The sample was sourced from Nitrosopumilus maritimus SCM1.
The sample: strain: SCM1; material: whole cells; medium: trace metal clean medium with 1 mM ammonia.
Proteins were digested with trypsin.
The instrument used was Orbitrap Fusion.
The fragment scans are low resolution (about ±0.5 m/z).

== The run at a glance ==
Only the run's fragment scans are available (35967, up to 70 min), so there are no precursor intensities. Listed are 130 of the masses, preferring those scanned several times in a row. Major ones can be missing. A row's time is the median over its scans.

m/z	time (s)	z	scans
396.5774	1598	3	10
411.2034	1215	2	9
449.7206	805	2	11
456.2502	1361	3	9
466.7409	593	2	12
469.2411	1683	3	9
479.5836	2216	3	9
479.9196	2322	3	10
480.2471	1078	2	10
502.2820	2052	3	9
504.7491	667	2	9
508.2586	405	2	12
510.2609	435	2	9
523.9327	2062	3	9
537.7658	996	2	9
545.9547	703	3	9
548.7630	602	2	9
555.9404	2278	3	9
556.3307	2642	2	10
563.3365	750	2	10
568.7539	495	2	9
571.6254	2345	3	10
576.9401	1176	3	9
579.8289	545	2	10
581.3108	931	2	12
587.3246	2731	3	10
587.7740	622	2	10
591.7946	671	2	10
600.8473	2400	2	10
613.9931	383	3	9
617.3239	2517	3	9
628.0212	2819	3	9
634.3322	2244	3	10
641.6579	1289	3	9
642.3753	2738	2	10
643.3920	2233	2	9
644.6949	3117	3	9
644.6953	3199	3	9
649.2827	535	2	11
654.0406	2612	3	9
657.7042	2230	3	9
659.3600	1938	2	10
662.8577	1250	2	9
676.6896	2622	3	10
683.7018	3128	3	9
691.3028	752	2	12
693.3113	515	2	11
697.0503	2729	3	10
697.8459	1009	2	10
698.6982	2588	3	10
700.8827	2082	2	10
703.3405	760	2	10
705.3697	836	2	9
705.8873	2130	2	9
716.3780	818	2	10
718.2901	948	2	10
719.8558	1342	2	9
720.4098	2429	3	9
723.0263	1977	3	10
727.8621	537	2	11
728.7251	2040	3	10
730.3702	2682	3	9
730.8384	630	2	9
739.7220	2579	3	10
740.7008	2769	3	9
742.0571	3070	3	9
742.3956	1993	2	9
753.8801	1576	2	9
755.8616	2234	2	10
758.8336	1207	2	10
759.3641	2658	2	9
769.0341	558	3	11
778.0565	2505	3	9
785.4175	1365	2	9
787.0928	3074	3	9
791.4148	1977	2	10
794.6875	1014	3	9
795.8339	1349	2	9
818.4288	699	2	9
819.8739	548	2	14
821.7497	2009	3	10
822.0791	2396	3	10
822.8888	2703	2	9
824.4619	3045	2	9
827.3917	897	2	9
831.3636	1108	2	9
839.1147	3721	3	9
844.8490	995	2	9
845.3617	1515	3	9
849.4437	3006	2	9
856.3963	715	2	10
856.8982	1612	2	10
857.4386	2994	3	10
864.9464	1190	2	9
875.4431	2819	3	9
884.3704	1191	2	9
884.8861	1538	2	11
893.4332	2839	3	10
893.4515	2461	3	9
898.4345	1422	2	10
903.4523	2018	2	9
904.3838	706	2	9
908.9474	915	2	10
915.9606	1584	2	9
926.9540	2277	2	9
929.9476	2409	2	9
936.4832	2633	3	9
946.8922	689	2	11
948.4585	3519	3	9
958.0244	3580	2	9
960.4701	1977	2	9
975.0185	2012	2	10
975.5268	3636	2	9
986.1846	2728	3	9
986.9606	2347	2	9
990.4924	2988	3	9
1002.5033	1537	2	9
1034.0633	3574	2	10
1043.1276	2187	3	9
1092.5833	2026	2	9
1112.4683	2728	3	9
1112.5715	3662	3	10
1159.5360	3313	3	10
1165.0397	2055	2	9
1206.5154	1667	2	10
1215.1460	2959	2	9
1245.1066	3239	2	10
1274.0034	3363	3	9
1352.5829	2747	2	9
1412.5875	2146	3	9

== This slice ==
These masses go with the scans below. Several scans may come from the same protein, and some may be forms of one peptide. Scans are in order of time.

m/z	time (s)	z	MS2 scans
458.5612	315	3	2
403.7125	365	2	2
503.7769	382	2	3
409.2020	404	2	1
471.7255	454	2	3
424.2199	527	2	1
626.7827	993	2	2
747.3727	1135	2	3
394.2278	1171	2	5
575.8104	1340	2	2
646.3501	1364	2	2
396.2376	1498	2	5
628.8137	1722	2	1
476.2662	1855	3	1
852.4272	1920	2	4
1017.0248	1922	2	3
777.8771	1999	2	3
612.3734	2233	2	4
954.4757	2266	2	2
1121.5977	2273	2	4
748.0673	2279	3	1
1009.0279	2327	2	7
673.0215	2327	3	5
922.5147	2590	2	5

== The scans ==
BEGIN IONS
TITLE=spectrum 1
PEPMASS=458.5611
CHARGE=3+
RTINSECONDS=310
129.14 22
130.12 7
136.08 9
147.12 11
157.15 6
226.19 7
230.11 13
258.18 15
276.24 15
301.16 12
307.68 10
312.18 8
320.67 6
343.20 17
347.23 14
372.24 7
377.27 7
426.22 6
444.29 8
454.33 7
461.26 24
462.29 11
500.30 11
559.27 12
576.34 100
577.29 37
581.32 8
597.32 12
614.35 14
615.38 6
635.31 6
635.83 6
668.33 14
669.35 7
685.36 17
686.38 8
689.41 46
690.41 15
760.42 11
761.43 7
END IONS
First choice: NKQENALDNAEK
Chance of being right: 0.99
Other candidates: none
From: Large ribosomal subunit protein uL3 (rpl3, A9A5J4)
Peak identities:
| m/z | ion |
|---|---|
| 129.14 | y1-H2O |
| 147.12 | y1 |
| 226.19 | b2-NH3 |
| 258.18 | y2-H2O |
| 276.24 | y2 |
| 307.68 | b5 2+ |
| 343.20 | a3 or b6 2+ |
| 347.23 | y3 |
| 444.29 | y4-NH3 |
| 461.26 | y4 |
| 500.30 | b4 |
| 559.27 | y5-NH3 |
| 576.34 | y5 |
| 577.29 | y5 iso1 |
| 597.32 | b5-NH3 |
| 614.35 | b5 or b11 2+ |
| 668.33 | b6-NH3 |
| 669.35 | b6-NH3 iso1 |
| 685.36 | b6 |
| 686.38 | b6 iso1 |
| 689.41 | y6 |
| 690.41 | y6 iso1 |
| 760.42 | y7 |
| 761.43 | y7 iso1 |

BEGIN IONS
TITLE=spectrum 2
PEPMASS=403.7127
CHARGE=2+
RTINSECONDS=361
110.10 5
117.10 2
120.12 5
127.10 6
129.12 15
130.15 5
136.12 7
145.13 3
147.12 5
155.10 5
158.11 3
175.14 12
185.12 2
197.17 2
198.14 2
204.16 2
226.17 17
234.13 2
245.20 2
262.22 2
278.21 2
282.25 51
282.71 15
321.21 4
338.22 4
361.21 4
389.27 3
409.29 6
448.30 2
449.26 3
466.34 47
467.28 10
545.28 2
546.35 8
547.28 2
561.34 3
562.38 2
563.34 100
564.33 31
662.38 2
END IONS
First choice: GSVPGAYR
Chance of being right: 0.99
Other candidates: none
From: Large ribosomal subunit protein uL3 (rpl3, A9A5J4)
Peak identities:
| m/z | ion |
|---|---|
| 117.10 | a2 |
| 127.10 | b2-H2O |
| 136.12 | Imm-Y |
| 145.13 | b2 |
| 158.11 | y1-NH3 |
| 175.14 | y1 |
| 226.17 | b3-H2O |
| 282.25 | y5 2+ |
| 321.21 | y2-NH3 |
| 338.22 | y2 |
| 409.29 | y3 |
| 448.30 | y4-H2O |
| 449.26 | y4-NH3 |
| 466.34 | y4 |
| 467.28 | y4 iso1 |
| 546.35 | y5-NH3 |
| 547.28 | y5-NH3 iso1 |
| 563.34 | y5 |
| 564.33 | y5 iso1 |

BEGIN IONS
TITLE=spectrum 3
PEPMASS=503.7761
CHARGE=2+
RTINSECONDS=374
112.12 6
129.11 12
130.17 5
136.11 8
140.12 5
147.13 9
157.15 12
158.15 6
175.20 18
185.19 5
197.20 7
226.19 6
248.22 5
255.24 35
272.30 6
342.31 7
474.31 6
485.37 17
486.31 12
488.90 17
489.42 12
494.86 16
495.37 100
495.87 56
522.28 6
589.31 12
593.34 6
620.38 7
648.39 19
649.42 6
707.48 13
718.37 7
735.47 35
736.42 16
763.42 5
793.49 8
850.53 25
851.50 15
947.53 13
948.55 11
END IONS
First choice: RGSLAYSPR
Chance of being right: 0.99
Other candidates: none
From: Large ribosomal subunit protein uL3 (rpl3, A9A5J4)
Peak identities:
| m/z | ion |
|---|---|
| 129.11 | a1 |
| 136.11 | Imm-Y |
| 157.15 | y1-H2O |
| 175.20 | y1 |
| 197.20 | b2-NH3 |
| 255.24 | y2-NH3 |
| 272.30 | y2 |
| 342.31 | y3-NH3 |
| 485.37 | b5 |
| 494.86 | precursor-H2O 2+ |
| 522.28 | y4 |
| 593.34 | y5 |
| 620.38 | a6 |
| 648.39 | b6 |
| 649.42 | b6 iso1 |
| 707.48 | a7 |
| 718.37 | b7-NH3 |
| 735.47 | b7 |
| 736.42 | b7 iso1 |
| 793.49 | y7 |
| 850.53 | y8 |
| 851.50 | y8 iso1 |

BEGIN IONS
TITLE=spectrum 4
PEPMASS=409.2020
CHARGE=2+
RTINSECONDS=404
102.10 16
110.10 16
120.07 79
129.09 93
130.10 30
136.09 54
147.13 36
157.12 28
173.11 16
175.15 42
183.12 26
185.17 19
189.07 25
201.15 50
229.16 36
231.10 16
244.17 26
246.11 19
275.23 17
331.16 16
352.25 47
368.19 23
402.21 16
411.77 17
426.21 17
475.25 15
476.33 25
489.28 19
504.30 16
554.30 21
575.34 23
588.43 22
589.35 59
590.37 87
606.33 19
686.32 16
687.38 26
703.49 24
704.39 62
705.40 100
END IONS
First choice: LDSEEPK
Chance of being right: 0.99
Other candidates: none
From: Large ribosomal subunit protein uL3 (rpl3, A9A5J4)
Peak identities:
| m/z | ion |
|---|---|
| 129.09 | y1-H2O |
| 147.13 | y1 |
| 201.15 | a2 |
| 229.16 | b2 |
| 244.17 | y2 |
| 589.35 | y5 |
| 686.32 | y6-H2O |
| 704.39 | y6 |

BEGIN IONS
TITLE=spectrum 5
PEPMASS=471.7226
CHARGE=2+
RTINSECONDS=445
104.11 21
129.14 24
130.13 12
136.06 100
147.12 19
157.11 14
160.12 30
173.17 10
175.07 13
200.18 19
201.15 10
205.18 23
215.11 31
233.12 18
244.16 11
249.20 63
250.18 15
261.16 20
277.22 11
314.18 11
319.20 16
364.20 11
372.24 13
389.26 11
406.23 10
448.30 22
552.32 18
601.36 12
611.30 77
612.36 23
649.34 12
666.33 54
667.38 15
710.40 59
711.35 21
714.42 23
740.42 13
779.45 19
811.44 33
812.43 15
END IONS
First choice: MTVYESGR
Chance of being right: 0.99
Other candidates: none
From: Glutamyl-tRNA(Gln) amidotransferase subunit D (gatD, A9A139)
Peak identities:
| m/z | ion |
|---|---|
| 136.06 | Imm-Y |
| 157.11 | y1-H2O |
| 175.07 | y1 |
| 205.18 | a2 |
| 215.11 | b2-H2O |
| 233.12 | b2 |
| 314.18 | b3-H2O |
| 319.20 | y3 |
| 406.23 | y7 2+ |
| 448.30 | y4 |
| 611.30 | y5 |
| 612.36 | y5 iso1 |
| 710.40 | y6 |
| 811.44 | y7 |
| 812.43 | y7 iso1 |

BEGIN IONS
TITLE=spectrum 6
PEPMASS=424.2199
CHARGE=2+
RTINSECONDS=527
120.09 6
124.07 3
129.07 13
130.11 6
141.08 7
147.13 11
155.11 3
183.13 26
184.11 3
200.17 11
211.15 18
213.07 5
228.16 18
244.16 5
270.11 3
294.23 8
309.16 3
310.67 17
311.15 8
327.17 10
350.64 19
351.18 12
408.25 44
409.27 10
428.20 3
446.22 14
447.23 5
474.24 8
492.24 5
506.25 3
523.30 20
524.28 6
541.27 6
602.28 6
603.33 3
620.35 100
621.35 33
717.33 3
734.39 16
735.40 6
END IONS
First choice: INPDGGFK
Chance of being right: 0.99
Other candidates: none
From: Large ribosomal subunit protein uL3 (rpl3, A9A5J4)
Peak identities:
| m/z | ion |
|---|---|
| 120.09 | Imm-F |
| 129.07 | y1-H2O |
| 147.13 | y1 |
| 200.17 | a2 |
| 211.15 | b2-NH3 |
| 228.16 | b2 |
| 294.23 | y2 |
| 310.67 | y6 2+ |
| 351.18 | y3 |
| 408.25 | y4 |
| 409.27 | y4 iso1 |
| 506.25 | y5-NH3 |
| 523.30 | y5 |
| 524.28 | y5 iso1 |
| 602.28 | y6-H2O |
| 620.35 | y6 |
| 621.35 | y6 iso1 |
| 717.33 | y7-NH3 |
| 734.39 | y7 |
| 735.40 | y7 iso1 |

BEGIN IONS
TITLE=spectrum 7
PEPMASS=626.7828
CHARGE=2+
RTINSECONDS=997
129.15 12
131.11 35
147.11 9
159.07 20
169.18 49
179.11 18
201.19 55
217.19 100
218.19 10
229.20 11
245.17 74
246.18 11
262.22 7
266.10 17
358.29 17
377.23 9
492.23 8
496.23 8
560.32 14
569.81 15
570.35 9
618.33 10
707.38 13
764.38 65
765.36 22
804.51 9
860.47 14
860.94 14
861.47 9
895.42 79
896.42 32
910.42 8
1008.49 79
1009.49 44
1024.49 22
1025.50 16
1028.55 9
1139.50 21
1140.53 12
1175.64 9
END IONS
First choice: IMIMGNTDDDK
Chance of being right: 0.99
Other candidates: none
From: Large ribosomal subunit protein uL3 (rpl3, A9A5J4)
Peak identities:
| m/z | ion |
|---|---|
| 129.15 | y1-H2O |
| 147.11 | y1 |
| 217.19 | a2 |
| 245.17 | b2 |
| 262.22 | y2 |
| 358.29 | b3 |
| 377.23 | y3 |
| 492.23 | y4 |
| 570.35 | y10 2+ |
| 707.38 | y6 |
| 764.38 | y7 |
| 765.36 | y7 iso1 |
| 895.42 | y8 |
| 896.42 | y8 iso1 |
| 1008.49 | y9 |
| 1009.49 | y9 iso1 |
| 1139.50 | y10 |
| 1140.53 | y10 iso1 |

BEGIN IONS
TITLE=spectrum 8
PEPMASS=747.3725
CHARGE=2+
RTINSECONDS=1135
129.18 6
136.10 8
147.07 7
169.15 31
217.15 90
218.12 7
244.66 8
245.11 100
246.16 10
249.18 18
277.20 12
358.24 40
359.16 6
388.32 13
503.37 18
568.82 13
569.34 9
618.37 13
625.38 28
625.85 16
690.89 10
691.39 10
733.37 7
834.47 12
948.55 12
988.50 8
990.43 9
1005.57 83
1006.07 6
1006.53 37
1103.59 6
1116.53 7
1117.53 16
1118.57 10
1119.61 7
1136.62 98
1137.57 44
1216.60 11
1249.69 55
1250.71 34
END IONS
Against scan 7, the neutral mass is about 241.18 Da heavier. Shared peaks include scan 7's b2, b3 and y1. Moved by the same mass: that scan's y2 to 503.37 (y4 here), y3 to 618.37 (y5 here), y6 to 948.55 (y8 here), y7 to 1005.57 (y9 here), y8 to 1136.62 (y10 here).
First choice: IMIMGNTDDDKLK
Chance of being right: 0.99
Other candidates: none
From: Large ribosomal subunit protein uL3 (rpl3, A9A5J4)
Peak identities:
| m/z | ion |
|---|---|
| 129.18 | y1-H2O |
| 147.07 | y1 |
| 217.15 | a2 |
| 245.11 | b2 |
| 358.24 | b3 |
| 359.16 | b3 iso1 |
| 388.32 | y3 |
| 503.37 | y4 |
| 568.82 | y10 2+ |
| 618.37 | y5 |
| 625.38 | y11 2+ |
| 690.89 | y12 2+ |
| 834.47 | y7 |
| 948.55 | y8 |
| 988.50 | y9-NH3 |
| 1005.57 | y9 |
| 1136.62 | y10 |
| 1137.57 | y10 iso1 |
| 1216.60 | b11-H2O |
| 1249.69 | y11 |
| 1250.71 | y11 iso1 |

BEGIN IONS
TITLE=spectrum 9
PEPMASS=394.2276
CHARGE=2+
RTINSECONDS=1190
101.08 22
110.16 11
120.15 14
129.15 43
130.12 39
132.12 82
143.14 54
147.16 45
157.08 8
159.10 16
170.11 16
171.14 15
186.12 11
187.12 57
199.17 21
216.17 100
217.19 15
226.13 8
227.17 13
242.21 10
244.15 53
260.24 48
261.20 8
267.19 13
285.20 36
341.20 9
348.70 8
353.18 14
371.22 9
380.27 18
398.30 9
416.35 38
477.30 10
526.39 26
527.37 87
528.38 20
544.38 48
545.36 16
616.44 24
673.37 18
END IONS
First choice: GWQGVLK
Chance of being right: 0.99
Other candidates: none
From: Large ribosomal subunit protein uL3 (rpl3, A9A5J4)
Peak identities:
| m/z | ion |
|---|---|
| 129.15 | y1-H2O |
| 147.16 | y1 |
| 159.10 | Imm-W |
| 216.17 | a2 |
| 226.13 | b2-H2O |
| 242.21 | y2-H2O |
| 244.15 | b2 |
| 260.24 | y2 |
| 341.20 | y3-H2O |
| 416.35 | y4 |
| 526.39 | y5-H2O |
| 544.38 | y5 |
| 545.36 | y5 iso1 |

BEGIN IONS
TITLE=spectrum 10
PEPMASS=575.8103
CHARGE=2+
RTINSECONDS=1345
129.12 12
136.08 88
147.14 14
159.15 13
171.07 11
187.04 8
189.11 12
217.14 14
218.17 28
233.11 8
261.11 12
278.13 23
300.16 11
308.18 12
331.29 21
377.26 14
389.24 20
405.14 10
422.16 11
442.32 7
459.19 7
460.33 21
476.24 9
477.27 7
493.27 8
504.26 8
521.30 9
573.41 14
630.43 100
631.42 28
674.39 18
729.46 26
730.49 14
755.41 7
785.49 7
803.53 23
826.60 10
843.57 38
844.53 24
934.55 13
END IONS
First choice: SGYNVGLEIAK
Chance of being right: 0.99
Other candidates: none
From: Glutamyl-tRNA(Gln) amidotransferase subunit D (gatD, A9A139)
Peak identities:
| m/z | ion |
|---|---|
| 129.12 | y1-H2O |
| 136.08 | Imm-Y |
| 147.14 | y1 |
| 218.17 | y2 |
| 308.18 | b3 |
| 331.29 | y3 |
| 405.14 | b4-NH3 |
| 422.16 | b4 |
| 442.32 | y4-H2O |
| 460.33 | y4 |
| 493.27 | a5 |
| 504.26 | b5-NH3 |
| 521.30 | b5 |
| 573.41 | y5 |
| 630.43 | y6 |
| 631.42 | y6 iso1 |
| 674.39 | b7-NH3 |
| 729.46 | y7 |
| 730.49 | y7 iso1 |
| 843.57 | y8 |
| 844.53 | y8 iso1 |

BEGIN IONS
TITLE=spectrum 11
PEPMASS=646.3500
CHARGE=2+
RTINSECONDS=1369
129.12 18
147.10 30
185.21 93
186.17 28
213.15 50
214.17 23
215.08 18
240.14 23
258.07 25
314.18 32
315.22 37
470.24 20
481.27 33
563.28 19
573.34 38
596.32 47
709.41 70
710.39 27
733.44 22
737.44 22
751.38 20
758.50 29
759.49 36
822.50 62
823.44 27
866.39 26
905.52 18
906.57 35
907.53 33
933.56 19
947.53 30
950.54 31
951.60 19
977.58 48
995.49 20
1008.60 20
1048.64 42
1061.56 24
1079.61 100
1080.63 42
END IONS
First choice: LVEQIIDNGYK
Chance of being right: 0.99
Other candidates: none
From: Glutamyl-tRNA(Gln) amidotransferase subunit D (gatD, A9A139)
Peak identities:
| m/z | ion |
|---|---|
| 129.12 | y1-H2O |
| 147.10 | y1 |
| 185.21 | a2 |
| 213.15 | b2 |
| 314.18 | a3 |
| 470.24 | b4 |
| 481.27 | y4 |
| 596.32 | y5 |
| 709.41 | y6 |
| 710.39 | y6 iso1 |
| 822.50 | y7 |
| 823.44 | y7 iso1 |
| 933.56 | y8-NH3 |
| 950.54 | y8 |
| 951.60 | y8 iso1 |
| 1061.56 | y9-H2O |
| 1079.61 | y9 |
| 1080.63 | y9 iso1 |

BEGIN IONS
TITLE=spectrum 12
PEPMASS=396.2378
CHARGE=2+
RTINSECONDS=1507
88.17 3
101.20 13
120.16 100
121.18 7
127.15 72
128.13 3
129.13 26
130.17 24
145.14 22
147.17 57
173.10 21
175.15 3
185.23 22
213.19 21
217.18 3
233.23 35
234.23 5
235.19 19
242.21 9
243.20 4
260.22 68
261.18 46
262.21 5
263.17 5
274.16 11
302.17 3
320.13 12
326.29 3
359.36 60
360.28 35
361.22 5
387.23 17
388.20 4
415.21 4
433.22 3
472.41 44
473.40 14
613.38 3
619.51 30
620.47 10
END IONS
First choice: GDFIVLK
Chance of being right: 0.99
Other candidates: none
From: Large ribosomal subunit protein uL3 (rpl3, A9A5J4)
Peak identities:
| m/z | ion |
|---|---|
| 120.16 | Imm-F |
| 129.13 | y1-H2O |
| 145.14 | a2 |
| 147.17 | y1 |
| 173.10 | b2 |
| 242.21 | y2-H2O |
| 260.22 | y2 |
| 302.17 | b3-H2O |
| 320.13 | b3 |
| 359.36 | y3 |
| 387.23 | precursor-H2O 2+ |
| 415.21 | b4-H2O |
| 433.22 | b4 |
| 472.41 | y4 |
| 473.40 | y4 iso1 |
| 619.51 | y5 |
| 620.47 | y5 iso1 |

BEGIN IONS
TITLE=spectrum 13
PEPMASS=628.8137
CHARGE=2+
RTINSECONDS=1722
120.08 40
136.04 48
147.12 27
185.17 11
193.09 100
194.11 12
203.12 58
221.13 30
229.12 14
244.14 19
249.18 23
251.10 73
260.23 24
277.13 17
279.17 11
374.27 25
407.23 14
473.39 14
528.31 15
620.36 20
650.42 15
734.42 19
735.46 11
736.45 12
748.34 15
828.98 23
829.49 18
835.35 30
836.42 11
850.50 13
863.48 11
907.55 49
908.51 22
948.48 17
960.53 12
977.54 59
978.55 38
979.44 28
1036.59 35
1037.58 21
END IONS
First choice: GYEGNSLEFLK
Chance of being right: 0.98
Other candidates: none
From: Glutamyl-tRNA(Gln) amidotransferase subunit D (gatD, A9A139)
Peak identities:
| m/z | ion |
|---|---|
| 120.08 | Imm-F |
| 136.04 | Imm-Y |
| 147.12 | y1 |
| 193.09 | a2 |
| 203.12 | b2-H2O |
| 221.13 | b2 |
| 260.23 | y2 |
| 407.23 | b4 or y3 |
| 736.45 | y6 |
| 850.50 | y7 |
| 907.55 | y8 |
| 908.51 | y8 iso1 |
| 1036.59 | y9 |
| 1037.58 | y9 iso1 |

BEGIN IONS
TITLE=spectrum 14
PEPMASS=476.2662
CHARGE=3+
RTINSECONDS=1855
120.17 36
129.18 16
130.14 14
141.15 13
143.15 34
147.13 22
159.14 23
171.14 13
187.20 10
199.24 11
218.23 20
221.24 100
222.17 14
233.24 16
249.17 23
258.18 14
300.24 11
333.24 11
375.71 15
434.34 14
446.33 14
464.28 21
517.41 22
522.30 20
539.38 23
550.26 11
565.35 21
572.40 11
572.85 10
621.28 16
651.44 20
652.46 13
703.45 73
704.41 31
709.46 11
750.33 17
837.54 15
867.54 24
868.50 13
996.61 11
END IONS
First choice: GIIFEGTGLGHIGR
Chance of being right: 0.99
Other candidates: none
From: Glutamyl-tRNA(Gln) amidotransferase subunit D (gatD, A9A139)
Peak identities:
| m/z | ion |
|---|---|
| 120.17 | Imm-F |
| 143.15 | a2 |
| 171.14 | b2 |
| 333.24 | y10 3+ |
| 434.34 | y9 2+ |
| 464.28 | y4-H2O or b10-H2O 2+ |
| 522.30 | y5-NH3 |
| 539.38 | y5 |
| 572.40 | y11 2+ |
| 709.46 | y7 |
| 867.54 | y9 |
| 868.50 | y9 iso1 |
| 996.61 | y10 |

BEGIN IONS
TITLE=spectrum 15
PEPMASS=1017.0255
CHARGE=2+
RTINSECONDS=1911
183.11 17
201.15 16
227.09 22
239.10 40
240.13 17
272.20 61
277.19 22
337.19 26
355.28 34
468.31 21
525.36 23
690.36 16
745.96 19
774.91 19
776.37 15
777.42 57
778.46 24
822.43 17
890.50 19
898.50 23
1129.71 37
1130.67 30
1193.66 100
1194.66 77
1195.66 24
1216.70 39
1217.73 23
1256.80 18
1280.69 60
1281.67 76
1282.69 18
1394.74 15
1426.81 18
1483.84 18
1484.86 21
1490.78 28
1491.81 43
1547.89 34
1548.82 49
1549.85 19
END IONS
First choice: EVGSLGPISPQSVM[Oxidation]YTVPR
Chance of being right: 0.90
Other candidates: none
From: Large ribosomal subunit protein uL3 (rpl3, A9A5J4)
Peak identities:
| m/z | ion |
|---|---|
| 201.15 | a2 |
| 272.20 | y2 |
| 355.28 | b4-H2O |
| 468.31 | b5-H2O |
| 525.36 | b6-H2O |
| 745.96 | y13 2+ |
| 1193.66 | y10 |
| 1194.66 | y10 iso1 |
| 1280.69 | y11 |
| 1490.78 | y13 |
| 1547.89 | y14 |

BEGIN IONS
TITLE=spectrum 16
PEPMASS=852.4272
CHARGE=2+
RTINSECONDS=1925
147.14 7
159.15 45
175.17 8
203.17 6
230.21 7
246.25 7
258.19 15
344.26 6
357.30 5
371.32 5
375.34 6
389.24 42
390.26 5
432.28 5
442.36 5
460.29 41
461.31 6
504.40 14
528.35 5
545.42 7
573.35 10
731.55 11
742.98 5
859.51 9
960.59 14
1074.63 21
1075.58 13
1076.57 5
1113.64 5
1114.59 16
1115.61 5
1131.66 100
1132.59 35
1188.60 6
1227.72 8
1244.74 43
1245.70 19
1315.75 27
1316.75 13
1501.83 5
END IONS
First choice: AMWALGNTQNIEEVK
Chance of being right: 0.99
Other candidates: none
From: Glutamyl-tRNA(Gln) amidotransferase subunit D (gatD, A9A139)
Peak identities:
| m/z | ion |
|---|---|
| 147.14 | y1 |
| 159.15 | Imm-W |
| 175.17 | a2 |
| 203.17 | b2 |
| 246.25 | y2 |
| 357.30 | y3-H2O |
| 371.32 | b3-H2O |
| 375.34 | y3 |
| 389.24 | b3 |
| 390.26 | b3 iso1 |
| 432.28 | a4 |
| 442.36 | b4-H2O |
| 460.29 | b4 |
| 461.31 | b4 iso1 |
| 504.40 | y4 |
| 545.42 | a5 |
| 573.35 | b5 |
| 731.55 | y6 |
| 859.51 | y7 |
| 960.59 | y8 |
| 1074.63 | y9 |
| 1075.58 | y9 iso1 |
| 1113.64 | y10-H2O |
| 1114.59 | y10-NH3 |
| 1115.61 | y10-NH3 iso1 |
| 1131.66 | y10 |
| 1132.59 | y10 iso1 |
| 1227.72 | y11-NH3 |
| 1244.74 | y11 |
| 1245.70 | y11 iso1 |
| 1315.75 | y12 |
| 1316.75 | y12 iso1 |
| 1501.83 | y13 |

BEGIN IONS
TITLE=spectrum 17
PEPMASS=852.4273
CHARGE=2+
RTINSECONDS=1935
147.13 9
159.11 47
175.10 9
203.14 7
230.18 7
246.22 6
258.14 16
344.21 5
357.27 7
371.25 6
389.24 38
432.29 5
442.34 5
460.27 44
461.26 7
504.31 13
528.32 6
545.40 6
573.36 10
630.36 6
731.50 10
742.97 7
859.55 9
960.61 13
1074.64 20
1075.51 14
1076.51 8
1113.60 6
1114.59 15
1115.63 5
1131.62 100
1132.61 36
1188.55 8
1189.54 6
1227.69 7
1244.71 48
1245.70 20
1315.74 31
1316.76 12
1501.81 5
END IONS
Same precursor as scan 16 and at about the same time. The peaks in common include that scan's y6, y7, y8, y9, y10, y11, y12 and y13.
First choice: AMWALGNTQNIEEVK
Chance of being right: 0.99
Other candidates: none
From: Glutamyl-tRNA(Gln) amidotransferase subunit D (gatD, A9A139)
Peak identities:
| m/z | ion |
|---|---|
| 147.13 | y1 |
| 159.11 | Imm-W |
| 175.10 | a2 |
| 203.14 | b2 |
| 246.22 | y2 |
| 357.27 | y3-H2O |
| 371.25 | b3-H2O |
| 389.24 | b3 |
| 432.29 | a4 |
| 442.34 | b4-H2O |
| 460.27 | b4 |
| 461.26 | b4 iso1 |
| 504.31 | y4 |
| 545.40 | a5 |
| 573.36 | b5 |
| 630.36 | b6 |
| 731.50 | y6 |
| 859.55 | y7 |
| 960.61 | y8 |
| 1074.64 | y9 |
| 1075.51 | y9 iso1 |
| 1113.60 | y10-H2O |
| 1114.59 | y10-NH3 |
| 1115.63 | y10-NH3 iso1 |
| 1131.62 | y10 |
| 1132.61 | y10 iso1 |
| 1227.69 | y11-NH3 |
| 1244.71 | y11 |
| 1245.70 | y11 iso1 |
| 1315.74 | y12 |
| 1316.76 | y12 iso1 |
| 1501.81 | y13 |

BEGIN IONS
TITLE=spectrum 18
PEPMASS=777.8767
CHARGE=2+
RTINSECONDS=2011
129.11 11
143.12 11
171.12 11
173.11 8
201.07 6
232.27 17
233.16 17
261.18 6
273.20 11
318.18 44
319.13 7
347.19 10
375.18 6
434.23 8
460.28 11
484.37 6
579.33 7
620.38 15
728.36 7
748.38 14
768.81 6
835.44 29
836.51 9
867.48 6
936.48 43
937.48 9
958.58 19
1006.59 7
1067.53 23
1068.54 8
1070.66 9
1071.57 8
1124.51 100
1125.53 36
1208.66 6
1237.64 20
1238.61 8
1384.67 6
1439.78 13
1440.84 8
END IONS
First choice: GIFLGMTSQC[Carbamidomethyl]IDGR
Chance of being right: 0.99
Other candidates: none
From: Glutamyl-tRNA(Gln) amidotransferase subunit D (gatD, A9A139)
Peak identities:
| m/z | ion |
|---|---|
| 143.12 | a2 |
| 171.12 | b2 |
| 232.27 | y2 |
| 318.18 | b3 |
| 347.19 | y3 |
| 460.28 | y4 |
| 620.38 | y5 |
| 748.38 | y6 |
| 768.81 | precursor-H2O 2+ |
| 835.44 | y7 |
| 836.51 | y7 iso1 |
| 936.48 | y8 |
| 937.48 | y8 iso1 |
| 1067.53 | y9 |
| 1068.54 | y9 iso1 |
| 1124.51 | y10 |
| 1125.53 | y10 iso1 |
| 1208.66 | b11 |
| 1237.64 | y11 |
| 1238.61 | y11 iso1 |
| 1384.67 | y12 |

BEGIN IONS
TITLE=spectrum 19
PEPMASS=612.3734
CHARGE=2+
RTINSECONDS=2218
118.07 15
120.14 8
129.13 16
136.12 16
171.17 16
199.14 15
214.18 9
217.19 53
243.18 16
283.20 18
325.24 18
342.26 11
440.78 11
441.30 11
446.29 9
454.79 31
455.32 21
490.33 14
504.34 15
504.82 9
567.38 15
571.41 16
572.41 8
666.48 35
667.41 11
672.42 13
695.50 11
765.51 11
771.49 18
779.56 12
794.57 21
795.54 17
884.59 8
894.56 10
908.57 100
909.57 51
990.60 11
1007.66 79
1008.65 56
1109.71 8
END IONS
First choice: VNKPNILEVVV
Chance of being right: 0.99
Other candidates: none
From: Large ribosomal subunit protein uL3 (rpl3, A9A5J4)
Peak identities:
| m/z | ion |
|---|---|
| 118.07 | y1 |
| 199.14 | y2-H2O |
| 214.18 | b2 |
| 217.19 | y2 |
| 325.24 | b3-NH3 |
| 342.26 | b3 |
| 454.79 | b8 2+ |
| 504.34 | b9 2+ |
| 666.48 | b6 |
| 667.41 | b6 iso1 |
| 779.56 | b7 |
| 908.57 | b8 |
| 909.57 | b8 iso1 |
| 990.60 | b9-NH3 |
| 1007.66 | b9 |
| 1008.65 | b9 iso1 |

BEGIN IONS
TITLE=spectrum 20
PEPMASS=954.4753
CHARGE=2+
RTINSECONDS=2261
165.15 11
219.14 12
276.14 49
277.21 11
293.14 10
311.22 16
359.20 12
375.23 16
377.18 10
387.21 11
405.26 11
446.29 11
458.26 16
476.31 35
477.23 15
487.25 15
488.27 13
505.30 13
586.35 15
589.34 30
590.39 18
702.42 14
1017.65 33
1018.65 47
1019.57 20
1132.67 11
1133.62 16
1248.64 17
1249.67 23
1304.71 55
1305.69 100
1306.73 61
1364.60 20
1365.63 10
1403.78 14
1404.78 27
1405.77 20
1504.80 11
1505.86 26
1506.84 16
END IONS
First choice: GAFQTVGDDPAFIIAEEK
Chance of being right: 0.99
Other candidates: none
From: Glutamyl-tRNA(Gln) amidotransferase subunit D (gatD, A9A139)
Peak identities:
| m/z | ion |
|---|---|
| 276.14 | y2 or b3 |
| 387.21 | b4-NH3 or y3-H2O |
| 405.26 | y3 |
| 458.26 | y4-H2O |
| 476.31 | y4 |
| 487.25 | b5-H2O |
| 505.30 | b5 |
| 586.35 | b6-H2O |
| 589.34 | y5 |
| 702.42 | y6 |
| 1017.65 | y9 |
| 1132.67 | y10 |
| 1304.71 | y12 |
| 1403.78 | y13 |
| 1404.78 | a14 |
| 1504.80 | y14 |

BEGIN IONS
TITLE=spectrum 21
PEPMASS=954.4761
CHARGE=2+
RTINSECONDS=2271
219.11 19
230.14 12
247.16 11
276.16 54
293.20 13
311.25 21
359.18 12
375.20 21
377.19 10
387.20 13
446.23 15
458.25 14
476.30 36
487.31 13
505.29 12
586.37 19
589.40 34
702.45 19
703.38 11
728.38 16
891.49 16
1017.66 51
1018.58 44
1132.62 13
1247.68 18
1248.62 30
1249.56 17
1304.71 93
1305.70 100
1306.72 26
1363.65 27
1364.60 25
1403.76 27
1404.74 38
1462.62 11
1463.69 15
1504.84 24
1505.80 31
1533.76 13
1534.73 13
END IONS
The same precursor as scan 20 and at about the same time. The peaks in common include that scan's y4, y5, y6, y9, y10, y12, y13 and y14.
First choice: GAFQTVGDDPAFIIAEEK
Chance of being right: 0.99
Other candidates: none
From: Glutamyl-tRNA(Gln) amidotransferase subunit D (gatD, A9A139)
Peak identities:
| m/z | ion |
|---|---|
| 276.16 | y2 or b3 |
| 387.20 | b4-NH3 or y3-H2O |
| 458.25 | y4-H2O |
| 476.30 | y4 |
| 487.31 | b5-H2O |
| 505.29 | b5 |
| 586.37 | b6-H2O |
| 589.40 | y5 |
| 702.45 | y6 |
| 891.49 | b9 |
| 1017.66 | y9 |
| 1132.62 | y10 |
| 1247.68 | y11 |
| 1304.71 | y12 |
| 1403.76 | y13 |
| 1404.74 | a14 |
| 1504.84 | y14 |

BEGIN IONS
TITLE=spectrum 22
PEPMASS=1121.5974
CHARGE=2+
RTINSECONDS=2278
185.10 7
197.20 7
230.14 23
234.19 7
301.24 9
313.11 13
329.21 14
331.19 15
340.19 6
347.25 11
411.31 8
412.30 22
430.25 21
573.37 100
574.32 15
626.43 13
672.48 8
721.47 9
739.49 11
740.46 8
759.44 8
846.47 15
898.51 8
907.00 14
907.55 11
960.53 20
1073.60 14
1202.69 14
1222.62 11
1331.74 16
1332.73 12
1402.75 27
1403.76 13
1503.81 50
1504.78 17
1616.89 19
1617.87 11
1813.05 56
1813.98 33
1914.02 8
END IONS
First choice: TGAVTPVLTAEELNSSVPELSK
Chance of being right: 0.99
Other candidates: none
From: Glutamyl-tRNA(Gln) amidotransferase subunit D (gatD, A9A139)
Peak identities:
| m/z | ion |
|---|---|
| 230.14 | b3 |
| 234.19 | y2 |
| 301.24 | a4 |
| 329.21 | b4 |
| 347.25 | y3 |
| 412.30 | b5-H2O |
| 430.25 | b5 |
| 573.37 | y5 |
| 574.32 | y5 iso1 |
| 626.43 | b7 |
| 672.48 | y6 |
| 721.47 | b8-H2O |
| 739.49 | b8 |
| 759.44 | y7 |
| 846.47 | y8 |
| 907.00 | y17 2+ |
| 960.53 | y9 |
| 1073.60 | y10 |
| 1202.69 | y11 |
| 1331.74 | y12 |
| 1332.73 | y12 iso1 |
| 1402.75 | y13 |
| 1403.76 | y13 iso1 |
| 1503.81 | y14 |
| 1504.78 | y14 iso1 |
| 1616.89 | y15 |
| 1617.87 | y15 iso1 |
| 1813.05 | y17 |
| 1813.98 | y17 iso1 |
| 1914.02 | y18 |

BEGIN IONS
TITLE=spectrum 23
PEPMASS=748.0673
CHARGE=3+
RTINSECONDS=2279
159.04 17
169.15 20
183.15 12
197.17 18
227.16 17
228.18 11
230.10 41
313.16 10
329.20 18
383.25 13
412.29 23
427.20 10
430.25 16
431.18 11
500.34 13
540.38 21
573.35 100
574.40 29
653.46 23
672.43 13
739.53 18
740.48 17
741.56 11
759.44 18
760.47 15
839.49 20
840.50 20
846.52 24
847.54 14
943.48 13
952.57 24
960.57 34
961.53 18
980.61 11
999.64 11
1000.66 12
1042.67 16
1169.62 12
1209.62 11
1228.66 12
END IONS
The same neutral mass as scan 22, in a different charge state and at about the same time. Recurring here: scan 22's b4, b5, b8, y5, y6, y7, y8 and y9.
First choice: TGAVTPVLTAEELNSSVPELSK
Chance of being right: 0.99
Other candidates: none
From: Glutamyl-tRNA(Gln) amidotransferase subunit D (gatD, A9A139)
Peak identities:
| m/z | ion |
|---|---|
| 159.04 | b2 |
| 230.10 | b3 |
| 329.20 | b4 |
| 412.29 | b5-H2O |
| 430.25 | b5 |
| 573.35 | y5 |
| 574.40 | y5 iso1 |
| 672.43 | y6 |
| 739.53 | b8 |
| 759.44 | y7 |
| 840.50 | b9 |
| 846.52 | y8 |
| 847.54 | y8 iso1 |
| 943.48 | y9-NH3 |
| 960.57 | y9 |
| 961.53 | y9 iso1 |
| 1042.67 | y20 2+ |
| 1169.62 | b12 |

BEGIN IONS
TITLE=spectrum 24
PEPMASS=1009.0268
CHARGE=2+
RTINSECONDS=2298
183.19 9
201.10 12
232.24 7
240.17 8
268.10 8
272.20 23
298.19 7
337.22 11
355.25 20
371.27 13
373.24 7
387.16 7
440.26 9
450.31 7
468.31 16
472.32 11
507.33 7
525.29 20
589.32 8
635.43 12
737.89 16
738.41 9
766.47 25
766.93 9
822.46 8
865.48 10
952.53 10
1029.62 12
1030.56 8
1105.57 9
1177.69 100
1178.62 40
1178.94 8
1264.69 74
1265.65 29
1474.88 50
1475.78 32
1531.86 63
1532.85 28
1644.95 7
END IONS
Compared with scan 15, the neutral mass is about 16.00 Da lighter. Recurring here: that scan's y2. Shifted by that mass, divided by the ion's charge: scan 15's y10 to 1177.69, y11 to 1264.69, y13 to 1474.88, y13 2+ to 737.89, y14 to 1531.86.
First choice: EVGSLGPISPQSVMYTVPR
Chance of being right: 0.99
Other candidates: none
From: Large ribosomal subunit protein uL3 (rpl3, A9A5J4)
Peak identities:
| m/z | ion |
|---|---|
| 201.10 | a2 |
| 268.10 | b3-H2O |
| 272.20 | y2 |
| 355.25 | b4-H2O |
| 371.27 | y3 |
| 373.24 | b4 |
| 468.31 | b5-H2O |
| 472.32 | y4 |
| 525.29 | b6-H2O |
| 589.32 | y10 2+ |
| 635.43 | y5 |
| 737.89 | y13 2+ |
| 766.47 | y6 |
| 822.46 | b9-H2O |
| 865.48 | y7 |
| 952.53 | y8 |
| 1177.69 | y10 |
| 1178.62 | y10 iso1 |
| 1264.69 | y11 |
| 1265.65 | y11 iso1 |
| 1474.88 | y13 |
| 1475.78 | y13 iso1 |
| 1531.86 | y14 |
| 1532.85 | y14 iso1 |
| 1644.95 | y15 |

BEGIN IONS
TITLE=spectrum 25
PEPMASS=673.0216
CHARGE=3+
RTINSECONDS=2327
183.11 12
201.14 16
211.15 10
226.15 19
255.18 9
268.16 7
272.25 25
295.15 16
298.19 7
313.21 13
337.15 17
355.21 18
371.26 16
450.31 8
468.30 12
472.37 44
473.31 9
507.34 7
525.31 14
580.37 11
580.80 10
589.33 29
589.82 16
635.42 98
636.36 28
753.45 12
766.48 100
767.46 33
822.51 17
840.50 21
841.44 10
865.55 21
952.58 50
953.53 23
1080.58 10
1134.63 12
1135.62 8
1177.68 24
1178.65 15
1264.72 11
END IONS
Same neutral mass as scan 24, at another charge and at about the same time. The peaks in common include that scan's y4, y5, y6, y7, y8, y10, y10 2+ and y11.
First choice: EVGSLGPISPQSVMYTVPR
Chance of being right: 0.99
Other candidates: none
From: Large ribosomal subunit protein uL3 (rpl3, A9A5J4)
Peak identities:
| m/z | ion |
|---|---|
| 201.14 | a2 |
| 211.15 | b2-H2O |
| 255.18 | y2-NH3 |
| 268.16 | b3-H2O |
| 272.25 | y2 |
| 355.21 | b4-H2O |
| 371.26 | y3 |
| 468.30 | b5-H2O |
| 472.37 | y4 |
| 473.31 | y4 iso1 |
| 525.31 | b6-H2O |
| 580.37 | y10-H2O 2+ |
| 589.33 | y10 2+ |
| 635.42 | y5 |
| 636.36 | y5 iso1 |
| 753.45 | b8 |
| 766.48 | y6 |
| 767.46 | y6 iso1 |
| 822.51 | b9-H2O |
| 840.50 | b9 |
| 841.44 | b9 iso1 |
| 865.55 | y7 |
| 952.58 | y8 |
| 953.53 | y8 iso1 |
| 1080.58 | y9 |
| 1134.63 | b12-H2O |
| 1177.68 | y10 |
| 1178.65 | y10 iso1 |
| 1264.72 | y11 |

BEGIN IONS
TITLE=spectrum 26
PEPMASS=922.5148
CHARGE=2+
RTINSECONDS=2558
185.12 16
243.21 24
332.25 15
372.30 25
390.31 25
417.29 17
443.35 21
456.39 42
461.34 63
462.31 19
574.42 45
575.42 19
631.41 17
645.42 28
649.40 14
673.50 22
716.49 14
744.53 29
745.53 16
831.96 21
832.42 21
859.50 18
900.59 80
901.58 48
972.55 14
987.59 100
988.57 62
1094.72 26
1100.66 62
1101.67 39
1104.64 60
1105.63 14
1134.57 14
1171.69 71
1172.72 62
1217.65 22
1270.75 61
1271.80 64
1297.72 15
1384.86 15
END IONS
First choice: EIFAIVAISPSAAGLEQK
Chance of being right: 0.99
Other candidates: none
From: Large ribosomal subunit protein uL3 (rpl3, A9A5J4)
Peak identities:
| m/z | ion |
|---|---|
| 243.21 | b2 |
| 372.30 | b3-H2O |
| 390.31 | b3 |
| 443.35 | b4-H2O |
| 461.34 | b4 |
| 462.31 | b4 iso1 |
| 574.42 | y5 or b5 |
| 645.42 | y6 |
| 673.50 | b6 |
| 716.49 | y7 |
| 744.53 | b7 |
| 745.53 | b7 iso1 |
| 900.59 | y9 |
| 901.58 | y9 iso1 |
| 987.59 | y10 |
| 988.57 | y10 iso1 |
| 1100.66 | y11 |
| 1101.67 | y11 iso1 |
| 1171.69 | y12 |
| 1172.72 | y12 iso1 |
| 1270.75 | y13 |

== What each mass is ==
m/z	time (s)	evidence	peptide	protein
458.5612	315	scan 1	NKQENALDNAEK	rpl3
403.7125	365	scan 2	GSVPGAYR	rpl3
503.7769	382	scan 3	RGSLAYSPR	rpl3
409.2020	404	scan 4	LDSEEPK	rpl3
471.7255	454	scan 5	MTVYESGR	gatD
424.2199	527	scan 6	INPDGGFK	rpl3
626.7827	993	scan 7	IMIMGNTDDDK	rpl3
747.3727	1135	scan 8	IMIMGNTDDDKLK	rpl3
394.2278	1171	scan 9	GWQGVLK	rpl3
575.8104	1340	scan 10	SGYNVGLEIAK	gatD
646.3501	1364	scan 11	LVEQIIDNGYK	gatD
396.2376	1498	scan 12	GDFIVLK	rpl3
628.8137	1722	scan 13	GYEGNSLEFLK	gatD
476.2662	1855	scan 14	GIIFEGTGLGHIGR	gatD
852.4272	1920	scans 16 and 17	AMWALGNTQNIEEVK	gatD
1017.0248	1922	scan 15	EVGSLGPISPQSVM[Oxidation]YTVPR	rpl3
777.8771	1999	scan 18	GIFLGMTSQC[Carbamidomethyl]IDGR	gatD
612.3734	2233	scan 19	VNKPNILEVVV	rpl3
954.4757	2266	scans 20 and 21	GAFQTVGDDPAFIIAEEK	gatD
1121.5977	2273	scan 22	TGAVTPVLTAEELNSSVPELSK	gatD
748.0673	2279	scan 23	TGAVTPVLTAEELNSSVPELSK	gatD
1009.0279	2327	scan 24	EVGSLGPISPQSVMYTVPR	rpl3
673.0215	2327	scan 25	EVGSLGPISPQSVMYTVPR	rpl3
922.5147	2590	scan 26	EIFAIVAISPSAAGLEQK	rpl3

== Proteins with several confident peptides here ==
- Scans 1, 2, 3, 4, 6, 7, 8, 9, 12, 15, 19, 24, 25 and 26: 12 peptides of Large ribosomal subunit protein uL3 (rpl3, A9A5J4). These scans cover residues 11-19, 35-41, 121-132, 139-156, 207-213, 230-248, 264-284, 291-305 and 321-331 of its 331 residues.
- Scans 5, 10, 11, 13, 14, 16, 17, 18, 20, 21, 22 and 23: 9 peptides of Glutamyl-tRNA(Gln) amidotransferase subunit D (gatD, A9A139). These scans cover residues 6-16, 56-66, 112-133, 265-282, 320-344, 357-370, 373-380 and 402-416 of its 429 residues.